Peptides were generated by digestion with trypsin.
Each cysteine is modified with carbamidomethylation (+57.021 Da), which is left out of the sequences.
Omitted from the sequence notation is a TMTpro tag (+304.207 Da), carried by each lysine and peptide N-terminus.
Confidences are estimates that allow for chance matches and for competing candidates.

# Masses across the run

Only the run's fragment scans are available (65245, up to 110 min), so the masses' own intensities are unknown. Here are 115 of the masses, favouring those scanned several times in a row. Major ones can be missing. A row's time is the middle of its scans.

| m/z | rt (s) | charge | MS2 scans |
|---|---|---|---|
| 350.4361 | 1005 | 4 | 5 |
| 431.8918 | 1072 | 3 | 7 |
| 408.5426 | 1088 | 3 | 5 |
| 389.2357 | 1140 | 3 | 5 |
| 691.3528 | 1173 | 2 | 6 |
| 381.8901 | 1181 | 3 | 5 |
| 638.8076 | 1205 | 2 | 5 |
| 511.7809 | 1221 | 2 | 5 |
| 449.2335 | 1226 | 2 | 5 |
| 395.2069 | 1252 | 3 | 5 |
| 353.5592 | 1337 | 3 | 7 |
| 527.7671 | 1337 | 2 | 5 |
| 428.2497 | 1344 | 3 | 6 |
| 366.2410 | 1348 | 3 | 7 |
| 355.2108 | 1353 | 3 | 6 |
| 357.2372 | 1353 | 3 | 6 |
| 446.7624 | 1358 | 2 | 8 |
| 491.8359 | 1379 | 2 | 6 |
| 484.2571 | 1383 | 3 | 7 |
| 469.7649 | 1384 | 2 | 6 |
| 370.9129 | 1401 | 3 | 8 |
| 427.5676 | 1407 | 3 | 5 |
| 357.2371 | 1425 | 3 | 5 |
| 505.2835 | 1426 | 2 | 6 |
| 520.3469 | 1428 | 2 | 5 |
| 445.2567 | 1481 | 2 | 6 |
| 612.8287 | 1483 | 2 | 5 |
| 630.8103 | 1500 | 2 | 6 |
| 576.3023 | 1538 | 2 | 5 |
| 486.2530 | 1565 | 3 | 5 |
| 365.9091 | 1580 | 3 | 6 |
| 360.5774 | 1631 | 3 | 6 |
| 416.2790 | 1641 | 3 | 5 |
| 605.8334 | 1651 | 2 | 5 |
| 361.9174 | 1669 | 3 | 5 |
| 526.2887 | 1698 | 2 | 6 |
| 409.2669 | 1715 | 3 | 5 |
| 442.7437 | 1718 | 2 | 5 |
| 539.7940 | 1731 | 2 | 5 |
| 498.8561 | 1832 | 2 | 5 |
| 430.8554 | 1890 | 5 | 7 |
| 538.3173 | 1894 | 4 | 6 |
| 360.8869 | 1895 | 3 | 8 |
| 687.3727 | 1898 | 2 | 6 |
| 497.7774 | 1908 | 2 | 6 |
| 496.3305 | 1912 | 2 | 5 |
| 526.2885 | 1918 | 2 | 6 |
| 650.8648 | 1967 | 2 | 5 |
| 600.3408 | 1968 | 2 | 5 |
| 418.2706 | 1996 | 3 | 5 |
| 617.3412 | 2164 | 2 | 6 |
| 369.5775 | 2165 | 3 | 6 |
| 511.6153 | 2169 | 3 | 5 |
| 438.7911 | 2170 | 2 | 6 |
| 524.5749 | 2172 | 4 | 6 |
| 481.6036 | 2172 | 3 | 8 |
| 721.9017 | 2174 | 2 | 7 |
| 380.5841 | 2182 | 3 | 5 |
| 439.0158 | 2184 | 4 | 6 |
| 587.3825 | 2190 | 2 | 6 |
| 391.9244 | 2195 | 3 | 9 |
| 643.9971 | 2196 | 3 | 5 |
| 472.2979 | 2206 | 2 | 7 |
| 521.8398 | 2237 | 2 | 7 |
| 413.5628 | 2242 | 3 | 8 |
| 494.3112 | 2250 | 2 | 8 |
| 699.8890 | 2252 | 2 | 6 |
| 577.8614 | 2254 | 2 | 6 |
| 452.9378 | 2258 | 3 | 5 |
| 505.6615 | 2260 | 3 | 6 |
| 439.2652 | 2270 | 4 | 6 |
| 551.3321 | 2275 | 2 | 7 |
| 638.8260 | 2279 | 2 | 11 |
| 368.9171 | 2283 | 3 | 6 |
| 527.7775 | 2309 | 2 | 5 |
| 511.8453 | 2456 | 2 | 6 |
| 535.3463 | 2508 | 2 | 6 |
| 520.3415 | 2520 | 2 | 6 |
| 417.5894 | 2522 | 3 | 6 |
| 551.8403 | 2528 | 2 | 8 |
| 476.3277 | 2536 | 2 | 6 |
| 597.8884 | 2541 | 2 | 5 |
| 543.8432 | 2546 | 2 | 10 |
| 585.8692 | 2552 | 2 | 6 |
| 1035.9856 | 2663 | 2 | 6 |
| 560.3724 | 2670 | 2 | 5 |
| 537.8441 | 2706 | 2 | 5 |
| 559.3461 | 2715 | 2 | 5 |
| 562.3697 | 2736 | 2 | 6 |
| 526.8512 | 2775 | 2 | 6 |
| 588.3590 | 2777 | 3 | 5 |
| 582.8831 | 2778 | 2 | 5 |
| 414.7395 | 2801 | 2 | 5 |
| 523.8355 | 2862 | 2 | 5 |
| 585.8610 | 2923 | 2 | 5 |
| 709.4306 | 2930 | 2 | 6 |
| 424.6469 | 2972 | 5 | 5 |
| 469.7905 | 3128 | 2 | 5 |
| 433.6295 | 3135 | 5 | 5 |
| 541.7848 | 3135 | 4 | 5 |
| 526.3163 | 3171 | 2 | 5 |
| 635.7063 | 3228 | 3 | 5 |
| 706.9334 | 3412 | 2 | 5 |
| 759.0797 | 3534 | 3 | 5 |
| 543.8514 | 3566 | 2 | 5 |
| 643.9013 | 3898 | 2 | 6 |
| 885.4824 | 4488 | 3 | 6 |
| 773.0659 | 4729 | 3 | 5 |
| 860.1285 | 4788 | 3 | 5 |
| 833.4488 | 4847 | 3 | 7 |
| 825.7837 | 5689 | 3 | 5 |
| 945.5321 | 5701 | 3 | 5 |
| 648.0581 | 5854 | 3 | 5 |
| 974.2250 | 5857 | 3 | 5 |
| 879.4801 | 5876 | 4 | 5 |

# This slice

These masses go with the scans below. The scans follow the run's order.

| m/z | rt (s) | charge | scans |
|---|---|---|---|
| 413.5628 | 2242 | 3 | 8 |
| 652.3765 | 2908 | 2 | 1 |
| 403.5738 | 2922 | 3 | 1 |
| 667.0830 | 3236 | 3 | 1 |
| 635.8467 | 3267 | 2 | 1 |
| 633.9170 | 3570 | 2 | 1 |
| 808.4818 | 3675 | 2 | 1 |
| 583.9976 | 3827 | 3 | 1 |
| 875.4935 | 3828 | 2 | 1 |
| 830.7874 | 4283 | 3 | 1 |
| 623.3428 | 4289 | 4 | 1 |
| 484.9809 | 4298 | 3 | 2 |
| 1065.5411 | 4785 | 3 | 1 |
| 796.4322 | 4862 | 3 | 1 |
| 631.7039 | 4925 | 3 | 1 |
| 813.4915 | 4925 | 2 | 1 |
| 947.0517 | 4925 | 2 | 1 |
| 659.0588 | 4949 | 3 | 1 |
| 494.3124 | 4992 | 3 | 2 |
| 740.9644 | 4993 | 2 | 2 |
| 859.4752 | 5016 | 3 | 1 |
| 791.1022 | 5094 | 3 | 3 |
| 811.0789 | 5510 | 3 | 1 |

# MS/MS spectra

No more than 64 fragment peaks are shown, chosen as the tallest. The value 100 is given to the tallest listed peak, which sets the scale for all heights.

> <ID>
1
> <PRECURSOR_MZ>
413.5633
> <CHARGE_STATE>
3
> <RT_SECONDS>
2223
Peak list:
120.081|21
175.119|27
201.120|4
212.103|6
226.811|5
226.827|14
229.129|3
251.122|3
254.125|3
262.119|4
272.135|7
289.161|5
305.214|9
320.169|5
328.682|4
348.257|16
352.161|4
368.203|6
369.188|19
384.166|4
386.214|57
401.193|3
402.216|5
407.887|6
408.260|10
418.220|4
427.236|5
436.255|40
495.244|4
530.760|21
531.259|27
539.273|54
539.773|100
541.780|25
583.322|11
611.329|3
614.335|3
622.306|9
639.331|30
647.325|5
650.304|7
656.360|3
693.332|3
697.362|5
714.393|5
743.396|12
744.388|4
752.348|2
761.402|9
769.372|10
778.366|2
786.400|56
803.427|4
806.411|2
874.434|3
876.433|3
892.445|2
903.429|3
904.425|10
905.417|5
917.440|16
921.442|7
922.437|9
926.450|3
Top hit: MFNRPNR
Estimated probability: 99%
Close rivals: none
Peak labels:
386.214  y3
786.400  y6-NH3
436.255  b1
639.331  y5-NH3
175.119  y1
120.081  imm. F
369.188  y3-NH3
583.322  b2
408.260  a1
305.214  tag ion
272.135  y2-NH3
407.887  precursor-NH3+++
368.203  y3-H2O
212.103  int PN
402.216  y6++
427.236  b4++
697.362  b3
320.169  y5-NH3++
289.161  y2
262.119  int FN
328.682  y5++
418.220  int FNR
803.427  y6
656.360  y5

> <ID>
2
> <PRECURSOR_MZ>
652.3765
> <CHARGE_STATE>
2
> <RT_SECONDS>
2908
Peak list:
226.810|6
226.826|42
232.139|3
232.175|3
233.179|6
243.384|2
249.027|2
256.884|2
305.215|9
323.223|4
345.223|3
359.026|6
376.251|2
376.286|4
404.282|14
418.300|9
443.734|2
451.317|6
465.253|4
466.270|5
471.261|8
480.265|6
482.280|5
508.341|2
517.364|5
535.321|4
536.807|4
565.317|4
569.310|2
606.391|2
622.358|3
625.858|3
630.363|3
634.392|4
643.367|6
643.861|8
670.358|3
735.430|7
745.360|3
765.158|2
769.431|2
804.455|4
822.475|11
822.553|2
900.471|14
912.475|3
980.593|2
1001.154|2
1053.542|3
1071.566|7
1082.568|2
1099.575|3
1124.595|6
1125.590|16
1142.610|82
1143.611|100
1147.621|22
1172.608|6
Top hit: VMVTSHLGR
Estimated probability: 99%
Close rivals: none
Peak labels:
900.471  y8
404.282  b1
822.475  b5
305.215  tag ion
471.261  b6-H2O++
643.861  precursor-NH3++
735.430  b4
480.265  b6++
643.367  precursor-H2O++
482.280  y4
634.392  b3
804.455  b5-H2O
565.317  b8++
536.807  b7++
465.253  y4-NH3
535.321  b2
376.286  a1
232.139  y2
345.223  y3
670.358  y6
606.391  a3
769.431  y7
569.310  y5

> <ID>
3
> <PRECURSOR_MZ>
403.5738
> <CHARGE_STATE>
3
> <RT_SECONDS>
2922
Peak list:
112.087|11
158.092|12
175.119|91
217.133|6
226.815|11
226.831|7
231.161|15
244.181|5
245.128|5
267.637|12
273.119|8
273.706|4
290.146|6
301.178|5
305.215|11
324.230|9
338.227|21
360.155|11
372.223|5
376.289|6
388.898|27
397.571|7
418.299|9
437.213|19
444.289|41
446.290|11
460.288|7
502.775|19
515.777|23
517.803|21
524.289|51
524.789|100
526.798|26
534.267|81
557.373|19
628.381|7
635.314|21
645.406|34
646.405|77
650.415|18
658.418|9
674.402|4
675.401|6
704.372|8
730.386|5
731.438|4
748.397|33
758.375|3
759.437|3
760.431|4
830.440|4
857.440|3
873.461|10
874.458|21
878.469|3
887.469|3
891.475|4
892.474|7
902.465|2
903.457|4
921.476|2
Top hit: RLTPFDR
Estimated probability: 99%
Close rivals: none
Peak labels:
175.119  y1
534.267  y4
748.397  y6
635.314  y5
338.227  b3++
517.803  b6++
557.373  b2-NH3
437.213  y3
231.161  b1++
267.637  y4++
158.092  y1-NH3
112.087  imm. R-NH3
305.215  tag ion
360.155  int PFD
658.418  b3-NH3
273.119  y2-NH3
397.571  precursor-H2O+++
460.288  b5++
290.146  y2
730.386  y6-H2O

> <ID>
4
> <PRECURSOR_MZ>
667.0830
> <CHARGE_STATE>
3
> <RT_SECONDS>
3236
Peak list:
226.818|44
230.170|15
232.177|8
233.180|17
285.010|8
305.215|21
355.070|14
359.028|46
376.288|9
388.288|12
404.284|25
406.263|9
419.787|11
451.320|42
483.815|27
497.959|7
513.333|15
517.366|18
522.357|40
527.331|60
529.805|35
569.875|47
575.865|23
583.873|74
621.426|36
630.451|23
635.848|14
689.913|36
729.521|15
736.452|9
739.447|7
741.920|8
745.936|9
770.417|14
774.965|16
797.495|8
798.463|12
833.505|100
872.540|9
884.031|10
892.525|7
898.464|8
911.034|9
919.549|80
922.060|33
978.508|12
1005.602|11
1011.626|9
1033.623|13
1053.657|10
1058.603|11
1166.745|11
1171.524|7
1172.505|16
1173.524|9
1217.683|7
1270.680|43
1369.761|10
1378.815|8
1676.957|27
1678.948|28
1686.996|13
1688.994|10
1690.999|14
Top hit: TKQSLPDVAK
Estimated probability: 99%
Close rivals: none
Peak labels:
833.505  y5
583.873  b5++
527.331  b4++
451.320  y1
522.357  y2
621.426  y3
689.913  b7++
483.815  b3++
305.215  tag ion
774.965  b9++
1033.623  y7
419.787  b2++
1166.745  b5
1053.657  b4
406.263  b1
736.452  y4
1378.815  b7
797.495  y9++
739.447  b8++

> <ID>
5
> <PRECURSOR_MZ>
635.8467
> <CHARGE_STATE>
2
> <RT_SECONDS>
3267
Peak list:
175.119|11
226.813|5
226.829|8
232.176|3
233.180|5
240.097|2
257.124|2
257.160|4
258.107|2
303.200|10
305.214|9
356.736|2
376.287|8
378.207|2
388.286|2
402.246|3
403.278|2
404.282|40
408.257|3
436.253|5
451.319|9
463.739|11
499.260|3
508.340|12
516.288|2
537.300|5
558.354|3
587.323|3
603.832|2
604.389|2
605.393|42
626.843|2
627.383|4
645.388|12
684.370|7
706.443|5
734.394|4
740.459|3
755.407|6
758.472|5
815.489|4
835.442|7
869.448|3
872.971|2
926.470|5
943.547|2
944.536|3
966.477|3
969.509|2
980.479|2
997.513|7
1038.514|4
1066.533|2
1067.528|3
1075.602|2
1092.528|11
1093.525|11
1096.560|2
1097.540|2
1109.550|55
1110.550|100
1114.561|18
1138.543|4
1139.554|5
Top hit: MTFANGAVR
Estimated probability: 99%
Close rivals: none
Peak labels:
175.119  y1
305.214  tag ion
997.513  b7
684.370  b3
835.442  y8
755.407  b4
436.253  b1
537.300  b2
926.470  b6
257.160  y2-NH3
734.394  y7
402.246  y4
499.260  y5-NH3
408.257  a1
587.323  y6
869.448  b5
969.509  a7
626.843  precursor-H2O++
980.479  b7-NH3
516.288  y5

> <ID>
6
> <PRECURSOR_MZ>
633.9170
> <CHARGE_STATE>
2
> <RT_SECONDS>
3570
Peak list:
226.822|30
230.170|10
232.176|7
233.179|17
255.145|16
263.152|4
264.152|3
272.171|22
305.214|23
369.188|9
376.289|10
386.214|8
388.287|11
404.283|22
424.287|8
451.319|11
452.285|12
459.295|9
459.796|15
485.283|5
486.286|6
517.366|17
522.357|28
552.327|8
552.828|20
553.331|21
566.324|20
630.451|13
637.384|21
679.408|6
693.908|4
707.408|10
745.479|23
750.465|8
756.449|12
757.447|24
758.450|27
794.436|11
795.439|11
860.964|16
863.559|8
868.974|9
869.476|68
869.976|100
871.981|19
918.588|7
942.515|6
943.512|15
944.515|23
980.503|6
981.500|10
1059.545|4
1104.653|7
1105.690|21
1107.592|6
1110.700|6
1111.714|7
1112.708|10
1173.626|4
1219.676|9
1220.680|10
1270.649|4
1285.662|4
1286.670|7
Top hit: no peptide assigned
Seems to contain ions of: FNIDADKVNPR (3+), giving y2 272.171, y3 386.214, y4 485.283, b2 566.324, b3 679.408, b4 794.436, b6 980.503

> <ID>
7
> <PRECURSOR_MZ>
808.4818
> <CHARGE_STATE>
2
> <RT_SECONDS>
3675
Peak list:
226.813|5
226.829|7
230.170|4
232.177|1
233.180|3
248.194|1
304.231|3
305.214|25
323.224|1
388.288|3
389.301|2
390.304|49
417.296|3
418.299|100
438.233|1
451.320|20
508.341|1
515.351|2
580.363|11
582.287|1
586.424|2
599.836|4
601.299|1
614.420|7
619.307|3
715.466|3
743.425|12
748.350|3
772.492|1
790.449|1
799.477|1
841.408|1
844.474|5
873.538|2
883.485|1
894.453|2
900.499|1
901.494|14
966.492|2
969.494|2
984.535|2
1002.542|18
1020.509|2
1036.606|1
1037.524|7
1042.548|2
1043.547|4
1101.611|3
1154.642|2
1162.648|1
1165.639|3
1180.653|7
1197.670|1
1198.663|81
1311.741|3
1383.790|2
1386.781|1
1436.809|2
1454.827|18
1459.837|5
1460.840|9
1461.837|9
Top hit: IPVTGTYEK
Estimated probability: 99%
Close rivals: none
Peak labels:
418.299  b1
1198.663  y8
390.304  a1
305.214  tag ion
451.320  y1
1002.542  y6
901.494  y5
743.425  y3
580.363  y2
1180.653  y8-H2O
614.420  b3
844.474  y4
599.836  y8++
1101.611  y7
1165.639  b8
715.466  b4
619.307  int PVTGTY
586.424  a3
515.351  b2
873.538  b6
984.535  y6-H2O
772.492  b5
883.485  y5-H2O
1036.606  b7
799.477  precursor-H2O++

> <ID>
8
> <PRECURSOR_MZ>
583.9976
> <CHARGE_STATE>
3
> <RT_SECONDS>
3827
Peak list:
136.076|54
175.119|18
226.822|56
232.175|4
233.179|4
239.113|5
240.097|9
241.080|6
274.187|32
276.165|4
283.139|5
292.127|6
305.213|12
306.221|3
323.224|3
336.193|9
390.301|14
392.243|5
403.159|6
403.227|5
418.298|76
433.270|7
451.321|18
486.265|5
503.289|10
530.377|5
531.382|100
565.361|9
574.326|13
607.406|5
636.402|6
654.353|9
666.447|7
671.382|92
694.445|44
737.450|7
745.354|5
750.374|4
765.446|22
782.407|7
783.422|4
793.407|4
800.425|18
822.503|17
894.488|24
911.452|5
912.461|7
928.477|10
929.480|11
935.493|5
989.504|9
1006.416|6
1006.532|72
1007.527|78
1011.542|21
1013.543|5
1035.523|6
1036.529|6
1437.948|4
Top hit: LLYQQEPANLTR
Estimated probability: 99%
Close rivals: none
Peak labels:
531.382  b2
671.382  y6
418.298  b1
136.076  imm. Y
694.445  b3
175.119  y1
800.425  y7
822.503  b4
390.301  a1
574.326  y5
305.213  tag ion
929.480  y8 isotope
928.477  y8
503.289  y4
336.193  y6++
654.353  y6-NH3
666.447  a3
782.407  y7-H2O
292.127  int YQ
283.139  int PAN
486.265  y4-NH3
911.452  y8-NH3
276.165  y2

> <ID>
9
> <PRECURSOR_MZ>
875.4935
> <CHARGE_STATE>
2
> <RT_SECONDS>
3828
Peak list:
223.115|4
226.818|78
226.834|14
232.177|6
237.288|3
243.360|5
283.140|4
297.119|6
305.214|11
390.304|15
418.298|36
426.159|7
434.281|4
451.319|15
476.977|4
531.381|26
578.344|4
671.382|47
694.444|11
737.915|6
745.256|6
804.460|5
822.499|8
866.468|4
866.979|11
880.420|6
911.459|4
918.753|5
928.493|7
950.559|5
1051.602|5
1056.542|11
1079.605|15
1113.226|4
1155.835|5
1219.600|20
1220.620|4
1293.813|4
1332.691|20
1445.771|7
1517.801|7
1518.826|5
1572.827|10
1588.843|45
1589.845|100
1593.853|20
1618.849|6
The same neutral mass as scan 8, at another charge and at about the same time. Recurring here: scan 8's b1, b2, b3, b4, y6 and y8.
Top hit: LLYQQEPANLTR
Estimated probability: 99%
Close rivals: none
Peak labels:
671.382  y6
418.298  b1
531.381  b2
1219.600  y10
1332.691  y11
1079.605  b6
390.304  a1
694.444  b3
305.214  tag ion
866.979  precursor-NH3++
1056.542  y9
822.499  b4
928.493  y8
950.559  b5
1051.602  a6
283.140  int PAN
911.459  y8-NH3

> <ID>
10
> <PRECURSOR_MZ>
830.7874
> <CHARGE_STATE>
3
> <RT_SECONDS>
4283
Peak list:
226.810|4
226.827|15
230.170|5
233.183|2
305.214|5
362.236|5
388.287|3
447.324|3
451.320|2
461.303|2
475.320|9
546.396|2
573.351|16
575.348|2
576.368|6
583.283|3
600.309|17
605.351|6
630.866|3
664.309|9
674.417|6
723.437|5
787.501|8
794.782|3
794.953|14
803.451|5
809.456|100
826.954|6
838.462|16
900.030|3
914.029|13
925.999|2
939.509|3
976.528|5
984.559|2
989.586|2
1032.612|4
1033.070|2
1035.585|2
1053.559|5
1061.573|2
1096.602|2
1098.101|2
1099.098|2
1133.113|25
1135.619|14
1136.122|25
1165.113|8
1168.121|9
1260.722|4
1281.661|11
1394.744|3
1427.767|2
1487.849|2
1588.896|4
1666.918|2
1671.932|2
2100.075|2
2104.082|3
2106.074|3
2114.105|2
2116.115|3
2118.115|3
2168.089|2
Top hit: GITFDTGGLDIKPSSAM[Oxidation]R
Estimated probability: 99%
Close rivals: none
Peak labels:
809.456  precursor-CH4SO+++
600.309  y6-CH4SO
838.462  b5
573.351  y8-CH4SO++
794.953  y13-CH4SO++
914.029  b12++
1281.661  b10
664.309  y6
475.320  b2
605.351  y8++
826.954  y13++
576.368  b3
1053.559  b8
305.214  tag ion
362.236  b1
723.437  b4
1032.612  y7-CH4SO
1588.896  y13-CH4SO
1260.722  y9-CH4SO
939.509  b6
447.324  a2
1394.744  b11
1487.849  y12-CH4SO
1096.602  y7

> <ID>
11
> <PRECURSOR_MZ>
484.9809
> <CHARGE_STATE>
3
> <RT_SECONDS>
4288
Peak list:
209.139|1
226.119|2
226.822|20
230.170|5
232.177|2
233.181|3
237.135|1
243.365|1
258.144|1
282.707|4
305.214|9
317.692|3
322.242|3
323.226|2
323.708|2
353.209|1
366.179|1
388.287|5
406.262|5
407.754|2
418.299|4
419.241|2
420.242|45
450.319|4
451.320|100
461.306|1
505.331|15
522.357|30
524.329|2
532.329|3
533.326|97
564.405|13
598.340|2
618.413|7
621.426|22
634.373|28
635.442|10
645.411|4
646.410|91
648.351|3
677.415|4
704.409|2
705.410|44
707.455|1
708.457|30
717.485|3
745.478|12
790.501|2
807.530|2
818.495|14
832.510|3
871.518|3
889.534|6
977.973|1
Top hit: DIIVSGLK
Estimated probability: 99%
Close rivals: none
Peak labels:
451.320  y1
533.326  b2
646.410  b3
420.242  b1
708.457  y4
621.426  y3
505.331  a2
564.405  y2
745.478  b4
305.214  tag ion
618.413  a3
889.534  b6
282.707  y2++
871.518  b6-H2O
717.485  a4
832.510  b5
807.530  y5
790.501  y5-NH3
258.144  int SGL
Probable second peptide in the scan: TVEAILAK (3+), giving y2 522.357, b3 634.373, y3 635.442, b4 705.410, b5 818.495

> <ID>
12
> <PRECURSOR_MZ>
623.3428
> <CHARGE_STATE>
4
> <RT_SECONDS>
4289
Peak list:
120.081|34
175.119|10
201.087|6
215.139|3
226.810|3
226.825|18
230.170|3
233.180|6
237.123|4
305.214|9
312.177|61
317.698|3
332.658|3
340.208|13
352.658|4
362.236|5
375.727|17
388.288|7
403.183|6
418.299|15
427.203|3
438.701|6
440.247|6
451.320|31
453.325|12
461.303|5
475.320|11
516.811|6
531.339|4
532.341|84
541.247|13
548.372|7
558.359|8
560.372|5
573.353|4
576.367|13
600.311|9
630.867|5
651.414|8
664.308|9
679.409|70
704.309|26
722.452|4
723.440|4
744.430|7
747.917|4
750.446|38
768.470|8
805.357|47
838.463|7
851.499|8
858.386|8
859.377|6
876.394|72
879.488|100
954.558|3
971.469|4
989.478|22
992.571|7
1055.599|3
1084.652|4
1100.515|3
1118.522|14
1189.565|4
The same neutral mass as scan 10, in a different charge state and at about the same time. Shared peaks include scan 10's b1, b2, b3, b4, b5 and y6.
Top hit: GITFDTGGLDIKPSSAM[Oxidation]R
Estimated probability: 90%
Close rivals: none
Peak labels:
120.081  imm. F
576.367  b3
475.320  b2
175.119  y1
600.311  y6-CH4SO
305.214  tag ion
664.308  y6
558.359  b3-H2O
838.463  b5
548.372  a3
362.236  b1
723.440  b4
747.917  y11++
332.658  y6++
Probable second peptide in the scan: LNFAEIATYNDHR (3+), giving y2 312.177, y3 427.203, b2 532.341, y4 541.247, b3 679.409, y5 704.309, b4 750.446, y6 805.357, y7 876.394, b5 879.488, y8 989.478, b6 992.571, y9 1118.522, y10 1189.565

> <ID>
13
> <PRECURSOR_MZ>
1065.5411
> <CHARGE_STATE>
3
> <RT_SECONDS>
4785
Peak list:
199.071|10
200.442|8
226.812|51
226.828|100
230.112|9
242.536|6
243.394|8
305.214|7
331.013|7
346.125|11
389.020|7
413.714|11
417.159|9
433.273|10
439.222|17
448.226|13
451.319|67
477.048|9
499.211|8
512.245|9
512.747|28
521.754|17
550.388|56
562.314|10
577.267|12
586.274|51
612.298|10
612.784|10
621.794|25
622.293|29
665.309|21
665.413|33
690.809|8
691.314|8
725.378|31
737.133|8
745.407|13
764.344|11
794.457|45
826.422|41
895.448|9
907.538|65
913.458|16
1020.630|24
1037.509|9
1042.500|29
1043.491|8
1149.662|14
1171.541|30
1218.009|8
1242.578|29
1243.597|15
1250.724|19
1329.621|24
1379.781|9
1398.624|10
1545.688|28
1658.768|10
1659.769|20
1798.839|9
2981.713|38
Top hit: GAEYTSEEASSEISAQTEIIEDVK
Estimated probability: 99%
Close rivals: none
Peak labels:
451.319  y1
907.538  y5
550.388  y2
794.457  y4
826.422  b5
665.413  y3
725.378  b4
1171.541  b8
1042.500  b7
1242.578  b9
1545.688  b12
1020.630  y6
1329.621  b10
1659.769  b13 isotope
1250.724  y8
913.458  b6
1149.662  y7
346.125  int SEE
1658.768  b13
562.314  b3
433.273  b2
1398.624  b11-H2O
417.159  int SEEA
1798.839  b15-H2O
230.112  int QT
895.448  b6-H2O
305.214  tag ion

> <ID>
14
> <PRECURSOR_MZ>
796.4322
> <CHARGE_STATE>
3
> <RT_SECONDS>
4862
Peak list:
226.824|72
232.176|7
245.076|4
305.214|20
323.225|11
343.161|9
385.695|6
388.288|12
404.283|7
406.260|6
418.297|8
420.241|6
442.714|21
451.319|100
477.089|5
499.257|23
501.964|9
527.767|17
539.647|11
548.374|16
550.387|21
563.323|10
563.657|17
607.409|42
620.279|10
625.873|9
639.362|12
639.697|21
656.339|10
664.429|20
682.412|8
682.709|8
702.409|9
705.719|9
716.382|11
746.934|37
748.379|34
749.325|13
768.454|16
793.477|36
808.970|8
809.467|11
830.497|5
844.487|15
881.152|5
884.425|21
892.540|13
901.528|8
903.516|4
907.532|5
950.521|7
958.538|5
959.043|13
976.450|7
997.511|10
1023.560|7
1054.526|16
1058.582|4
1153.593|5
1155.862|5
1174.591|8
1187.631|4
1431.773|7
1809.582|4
Top hit: M[Oxidation]GFNNLGVDNLVENVK
Estimated probability: 99%
Close rivals: none
Peak labels:
451.319  y1
793.477  y4
550.387  y2
884.425  b5
305.214  tag ion
664.429  y3
1054.526  b7
892.540  y5
809.467  y12++
656.339  b3
997.511  b6
343.161  int DNL
1153.593  b8

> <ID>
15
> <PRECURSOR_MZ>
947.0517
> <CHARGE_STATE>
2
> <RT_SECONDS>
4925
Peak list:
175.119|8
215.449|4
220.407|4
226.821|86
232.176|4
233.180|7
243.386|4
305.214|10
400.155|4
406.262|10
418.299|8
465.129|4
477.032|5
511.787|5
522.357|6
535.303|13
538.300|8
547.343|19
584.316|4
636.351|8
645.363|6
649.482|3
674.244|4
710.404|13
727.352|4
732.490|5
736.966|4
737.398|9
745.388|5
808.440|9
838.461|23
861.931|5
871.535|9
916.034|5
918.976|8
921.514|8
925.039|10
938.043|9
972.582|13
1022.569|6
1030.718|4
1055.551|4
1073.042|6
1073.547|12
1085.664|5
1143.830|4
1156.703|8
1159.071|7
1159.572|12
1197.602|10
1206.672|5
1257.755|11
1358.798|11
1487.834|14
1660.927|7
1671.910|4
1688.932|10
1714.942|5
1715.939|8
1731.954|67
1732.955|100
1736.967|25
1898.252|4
Top hit: TETTALTAITALQVR
Estimated probability: 99%
Close rivals: none
Peak labels:
1487.834  y14
535.303  b2
972.582  y9
1358.798  y13
1257.755  y12
305.214  tag ion
406.262  b1
938.043  precursor-H2O++
808.440  b5
871.535  y8
737.398  b4
1156.703  y11
175.119  y1
636.351  b3
921.514  b6
1022.569  b7
1085.664  y10

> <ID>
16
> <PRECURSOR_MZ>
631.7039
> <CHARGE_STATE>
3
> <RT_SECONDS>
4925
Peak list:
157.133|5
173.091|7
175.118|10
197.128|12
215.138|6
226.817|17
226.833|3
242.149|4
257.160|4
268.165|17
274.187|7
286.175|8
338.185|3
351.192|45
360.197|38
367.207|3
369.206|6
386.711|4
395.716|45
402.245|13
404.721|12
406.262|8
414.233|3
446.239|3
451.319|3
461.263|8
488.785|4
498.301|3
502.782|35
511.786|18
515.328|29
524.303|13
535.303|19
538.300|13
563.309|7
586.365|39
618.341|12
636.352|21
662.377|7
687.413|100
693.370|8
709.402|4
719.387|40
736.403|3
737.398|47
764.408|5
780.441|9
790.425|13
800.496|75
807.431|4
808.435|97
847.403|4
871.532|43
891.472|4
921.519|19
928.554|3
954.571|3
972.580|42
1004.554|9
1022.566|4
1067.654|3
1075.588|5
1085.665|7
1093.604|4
The same neutral mass as scan 15, in a different charge state and at about the same time. Shared peaks include that scan's b4, b5, b6, b7, y1, y8, y9 and y10.
Top hit: TETTALTAITALQVR
Estimated probability: 99%
Close rivals: none
Peak labels:
687.413  y6
808.435  b5
800.496  y7
737.398  b4
871.532  y8
972.580  y9
719.387  b4-H2O
586.365  y5
515.328  y4
636.352  b3
535.303  b2
921.519  b6
268.165  int TAL-H2O
402.245  y3
790.425  b5-H2O
618.341  b3-H2O
197.128  int LT-H2O
175.118  y1
1004.554  b7-H2O
780.441  a5
406.262  b1
286.175  int TAL
1085.665  y10
274.187  y2
173.091  int TA
215.138  int LT
1075.588  b8-H2O
1022.566  b7
257.160  y2-NH3
709.402  a4
242.149  int LQ
1093.604  b8
1067.654  y10-H2O
414.233  int TALQ
498.301  y4-NH3
954.571  y9-H2O

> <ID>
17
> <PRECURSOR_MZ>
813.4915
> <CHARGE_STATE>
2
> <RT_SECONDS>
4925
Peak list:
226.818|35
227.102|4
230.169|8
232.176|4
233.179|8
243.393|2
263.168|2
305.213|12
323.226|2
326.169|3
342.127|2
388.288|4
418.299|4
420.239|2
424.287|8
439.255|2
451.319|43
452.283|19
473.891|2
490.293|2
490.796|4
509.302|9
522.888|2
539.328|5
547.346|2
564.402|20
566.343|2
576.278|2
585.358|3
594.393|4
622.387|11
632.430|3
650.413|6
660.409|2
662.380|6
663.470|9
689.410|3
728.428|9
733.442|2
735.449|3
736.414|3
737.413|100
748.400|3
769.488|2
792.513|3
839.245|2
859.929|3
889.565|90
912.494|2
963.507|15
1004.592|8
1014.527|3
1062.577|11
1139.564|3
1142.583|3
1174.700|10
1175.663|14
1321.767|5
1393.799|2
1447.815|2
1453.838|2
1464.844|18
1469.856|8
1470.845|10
Top hit: FGLDPEVLK
Estimated probability: 99%
Close rivals: none
Peak labels:
737.413  b4
889.565  y5
451.319  y1
564.402  y2
452.283  b1
963.507  b6
1175.663  b8
305.213  tag ion
622.387  b3
1062.577  b7
1174.700  y8
663.470  y3
509.302  b2
424.287  a1
1004.592  y6
594.393  a3
227.102  int PE
792.513  y4
326.169  int LDP
342.127  int DPE
439.255  int PEVL

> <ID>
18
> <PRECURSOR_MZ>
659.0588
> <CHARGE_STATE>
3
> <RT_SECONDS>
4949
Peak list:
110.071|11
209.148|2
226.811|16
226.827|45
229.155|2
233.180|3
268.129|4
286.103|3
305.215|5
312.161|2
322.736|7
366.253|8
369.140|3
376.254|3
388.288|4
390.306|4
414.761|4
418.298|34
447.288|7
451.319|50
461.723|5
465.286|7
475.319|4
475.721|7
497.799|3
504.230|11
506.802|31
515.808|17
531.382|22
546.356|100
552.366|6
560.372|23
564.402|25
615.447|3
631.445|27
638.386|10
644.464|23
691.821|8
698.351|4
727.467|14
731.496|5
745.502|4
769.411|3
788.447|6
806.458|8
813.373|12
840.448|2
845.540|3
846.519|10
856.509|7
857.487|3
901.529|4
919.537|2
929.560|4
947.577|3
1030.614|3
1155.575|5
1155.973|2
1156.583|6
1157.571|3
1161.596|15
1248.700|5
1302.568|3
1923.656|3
Top hit: LIISDTTAEYLK
Estimated probability: 99%
Close rivals: none
Peak labels:
451.319  y1
418.298  b1
564.402  y2
644.464  b3
531.382  b2
727.467  y3
846.519  b5
856.509  y4
731.496  b4
305.215  tag ion
1248.700  b9
390.306  a1
929.560  b6-H2O
1030.614  b7-H2O
947.577  b6

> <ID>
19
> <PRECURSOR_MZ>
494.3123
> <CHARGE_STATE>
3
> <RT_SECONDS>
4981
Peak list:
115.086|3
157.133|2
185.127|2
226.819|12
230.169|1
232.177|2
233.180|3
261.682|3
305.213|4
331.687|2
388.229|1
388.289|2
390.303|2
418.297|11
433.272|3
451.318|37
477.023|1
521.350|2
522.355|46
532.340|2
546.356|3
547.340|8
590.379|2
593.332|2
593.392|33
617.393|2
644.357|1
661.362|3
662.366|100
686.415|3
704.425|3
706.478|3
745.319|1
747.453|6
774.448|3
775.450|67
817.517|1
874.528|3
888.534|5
Top hit: LEDLLAAK
Estimated probability: 99%
Close rivals: none
Peak labels:
662.366  b3
775.450  b4
522.355  y2
451.318  y1
593.392  y3
418.297  b1
547.340  b2
747.453  a4
888.534  b5
305.213  tag ion
706.478  y4
261.682  y2++
390.303  a1
157.133  int LA-CO
185.127  int LA
644.357  b3-H2O

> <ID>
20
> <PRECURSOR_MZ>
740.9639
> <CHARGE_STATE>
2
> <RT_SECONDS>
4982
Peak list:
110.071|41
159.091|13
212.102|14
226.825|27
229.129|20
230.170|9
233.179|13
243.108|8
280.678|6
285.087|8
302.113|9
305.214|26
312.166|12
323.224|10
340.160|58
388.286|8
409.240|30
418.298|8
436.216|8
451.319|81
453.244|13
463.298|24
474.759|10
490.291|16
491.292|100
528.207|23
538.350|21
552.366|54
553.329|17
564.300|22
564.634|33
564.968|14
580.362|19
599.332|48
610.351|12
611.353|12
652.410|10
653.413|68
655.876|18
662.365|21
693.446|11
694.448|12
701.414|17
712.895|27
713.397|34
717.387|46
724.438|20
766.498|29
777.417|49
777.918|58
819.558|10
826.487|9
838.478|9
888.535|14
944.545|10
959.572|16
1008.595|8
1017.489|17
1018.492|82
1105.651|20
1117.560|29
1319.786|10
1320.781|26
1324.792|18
Same neutral mass as scan 19, in a different charge state and at about the same time. Recurring here: scan 19's b1, b3, b5 and y1.
Top hit: LEDLLAAK
Estimated probability: 90%
Close rivals: none
Peak labels:
451.319  y1
305.214  tag ion
662.365  b3
959.572  b6
888.535  b5
819.558  y5
418.298  b1
Probable second peptide in the scan: WPEWDVPGGQLTTK (3+), giving y2 552.366, y3 653.413, b3 717.387, y4 766.498, y7 1008.595, b5 1018.492, y8 1105.651, b6 1117.560

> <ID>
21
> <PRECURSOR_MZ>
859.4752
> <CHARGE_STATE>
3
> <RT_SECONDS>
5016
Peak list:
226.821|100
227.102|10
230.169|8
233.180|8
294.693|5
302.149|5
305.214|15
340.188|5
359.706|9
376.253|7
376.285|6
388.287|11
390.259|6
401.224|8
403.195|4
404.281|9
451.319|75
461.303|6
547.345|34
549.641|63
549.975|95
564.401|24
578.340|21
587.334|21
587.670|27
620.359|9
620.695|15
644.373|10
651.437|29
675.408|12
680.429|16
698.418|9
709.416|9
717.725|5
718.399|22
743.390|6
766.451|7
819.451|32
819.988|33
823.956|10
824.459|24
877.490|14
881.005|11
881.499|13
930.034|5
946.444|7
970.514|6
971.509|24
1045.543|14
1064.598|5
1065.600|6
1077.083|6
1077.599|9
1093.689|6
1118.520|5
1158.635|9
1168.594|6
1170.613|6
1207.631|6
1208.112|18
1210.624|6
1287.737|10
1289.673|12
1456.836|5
Top hit: AVNETPELMPLSIAMSHK
Estimated probability: 99%
Close rivals: none
Peak labels:
451.319  y1
819.451  b5
718.399  b4
587.334  y8-NH3++
305.214  tag ion
1045.543  b7
877.490  y5
1289.673  b9
675.408  y3
1287.737  y9
644.373  y9++
1077.599  y7
1158.635  b8
766.451  y11++
376.253  b1
294.693  y2++
340.188  int PEL

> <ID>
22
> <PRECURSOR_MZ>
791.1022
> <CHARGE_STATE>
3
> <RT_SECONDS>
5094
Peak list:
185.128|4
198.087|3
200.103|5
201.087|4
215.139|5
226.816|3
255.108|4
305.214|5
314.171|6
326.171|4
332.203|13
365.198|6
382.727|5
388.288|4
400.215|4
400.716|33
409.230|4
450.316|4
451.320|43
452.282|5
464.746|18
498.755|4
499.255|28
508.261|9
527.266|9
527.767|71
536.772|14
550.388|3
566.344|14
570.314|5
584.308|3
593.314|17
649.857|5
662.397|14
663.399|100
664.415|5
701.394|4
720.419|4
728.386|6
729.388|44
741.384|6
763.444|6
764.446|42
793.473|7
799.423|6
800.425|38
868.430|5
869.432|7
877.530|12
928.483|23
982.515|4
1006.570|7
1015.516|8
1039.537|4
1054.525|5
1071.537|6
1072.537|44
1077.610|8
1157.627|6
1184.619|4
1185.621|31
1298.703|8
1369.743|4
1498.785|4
Compared with scan 14, the neutral mass is about 15.99 Da lighter. Recurring here: scan 14's y1, y2 and y4. Shifted by that mass: scan 14's b5 to 868.430.
Top hit: MGFNNLGVDNLVENVK
Estimated probability: 90%
Close rivals: none
Peak labels:
451.320  y1
793.473  y4
868.430  b5
305.214  tag ion
550.388  y2

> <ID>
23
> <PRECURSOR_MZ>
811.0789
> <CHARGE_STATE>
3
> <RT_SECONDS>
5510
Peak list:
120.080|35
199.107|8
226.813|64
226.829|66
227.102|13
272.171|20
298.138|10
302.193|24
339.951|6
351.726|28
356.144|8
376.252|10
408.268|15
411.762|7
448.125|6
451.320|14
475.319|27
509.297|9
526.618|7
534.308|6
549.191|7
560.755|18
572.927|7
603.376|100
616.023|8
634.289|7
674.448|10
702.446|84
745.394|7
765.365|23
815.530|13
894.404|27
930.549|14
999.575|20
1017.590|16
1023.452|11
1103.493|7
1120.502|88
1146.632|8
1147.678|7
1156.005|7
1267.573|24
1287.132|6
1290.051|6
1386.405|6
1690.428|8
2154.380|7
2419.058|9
Top hit: AVQVLDSFFPEEGSWYPR
Estimated probability: 99%
Close rivals: none
Peak labels:
603.376  b3
1120.502  y9
702.446  b4
120.080  imm. F
894.404  y7
475.319  b2
1267.573  y10
765.365  y6
272.171  y2
999.575  b7-H2O
560.755  y9++
1017.590  b7
930.549  b6
815.530  b5
227.102  int PE
1023.452  y8
376.252  b1
674.448  a4
199.107  int PE-CO
356.144  int PEE
634.289  y10++

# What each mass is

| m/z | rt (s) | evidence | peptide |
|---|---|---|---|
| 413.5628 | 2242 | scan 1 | MFNRPNR |
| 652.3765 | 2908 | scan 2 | VMVTSHLGR |
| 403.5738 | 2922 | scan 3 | RLTPFDR |
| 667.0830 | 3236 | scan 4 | TKQSLPDVAK |
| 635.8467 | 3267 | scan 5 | MTFANGAVR |
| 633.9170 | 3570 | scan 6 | unknown |
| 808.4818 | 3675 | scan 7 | IPVTGTYEK |
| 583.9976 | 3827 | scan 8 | LLYQQEPANLTR |
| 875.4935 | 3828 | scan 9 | LLYQQEPANLTR |
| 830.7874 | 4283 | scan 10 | GITFDTGGLDIKPSSAM[Oxidation]R |
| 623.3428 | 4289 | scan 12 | GITFDTGGLDIKPSSAM[Oxidation]R |
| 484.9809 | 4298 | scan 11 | DIIVSGLK |
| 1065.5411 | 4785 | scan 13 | GAEYTSEEASSEISAQTEIIEDVK |
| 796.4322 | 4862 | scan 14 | M[Oxidation]GFNNLGVDNLVENVK |
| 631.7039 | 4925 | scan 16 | TETTALTAITALQVR |
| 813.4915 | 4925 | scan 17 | FGLDPEVLK |
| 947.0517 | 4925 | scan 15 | TETTALTAITALQVR |
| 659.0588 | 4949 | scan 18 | LIISDTTAEYLK |
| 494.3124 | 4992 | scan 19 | LEDLLAAK |
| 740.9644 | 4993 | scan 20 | LEDLLAAK |
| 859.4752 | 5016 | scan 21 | AVNETPELMPLSIAMSHK |
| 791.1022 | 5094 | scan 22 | MGFNNLGVDNLVENVK |
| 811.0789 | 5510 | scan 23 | AVQVLDSFFPEEGSWYPR |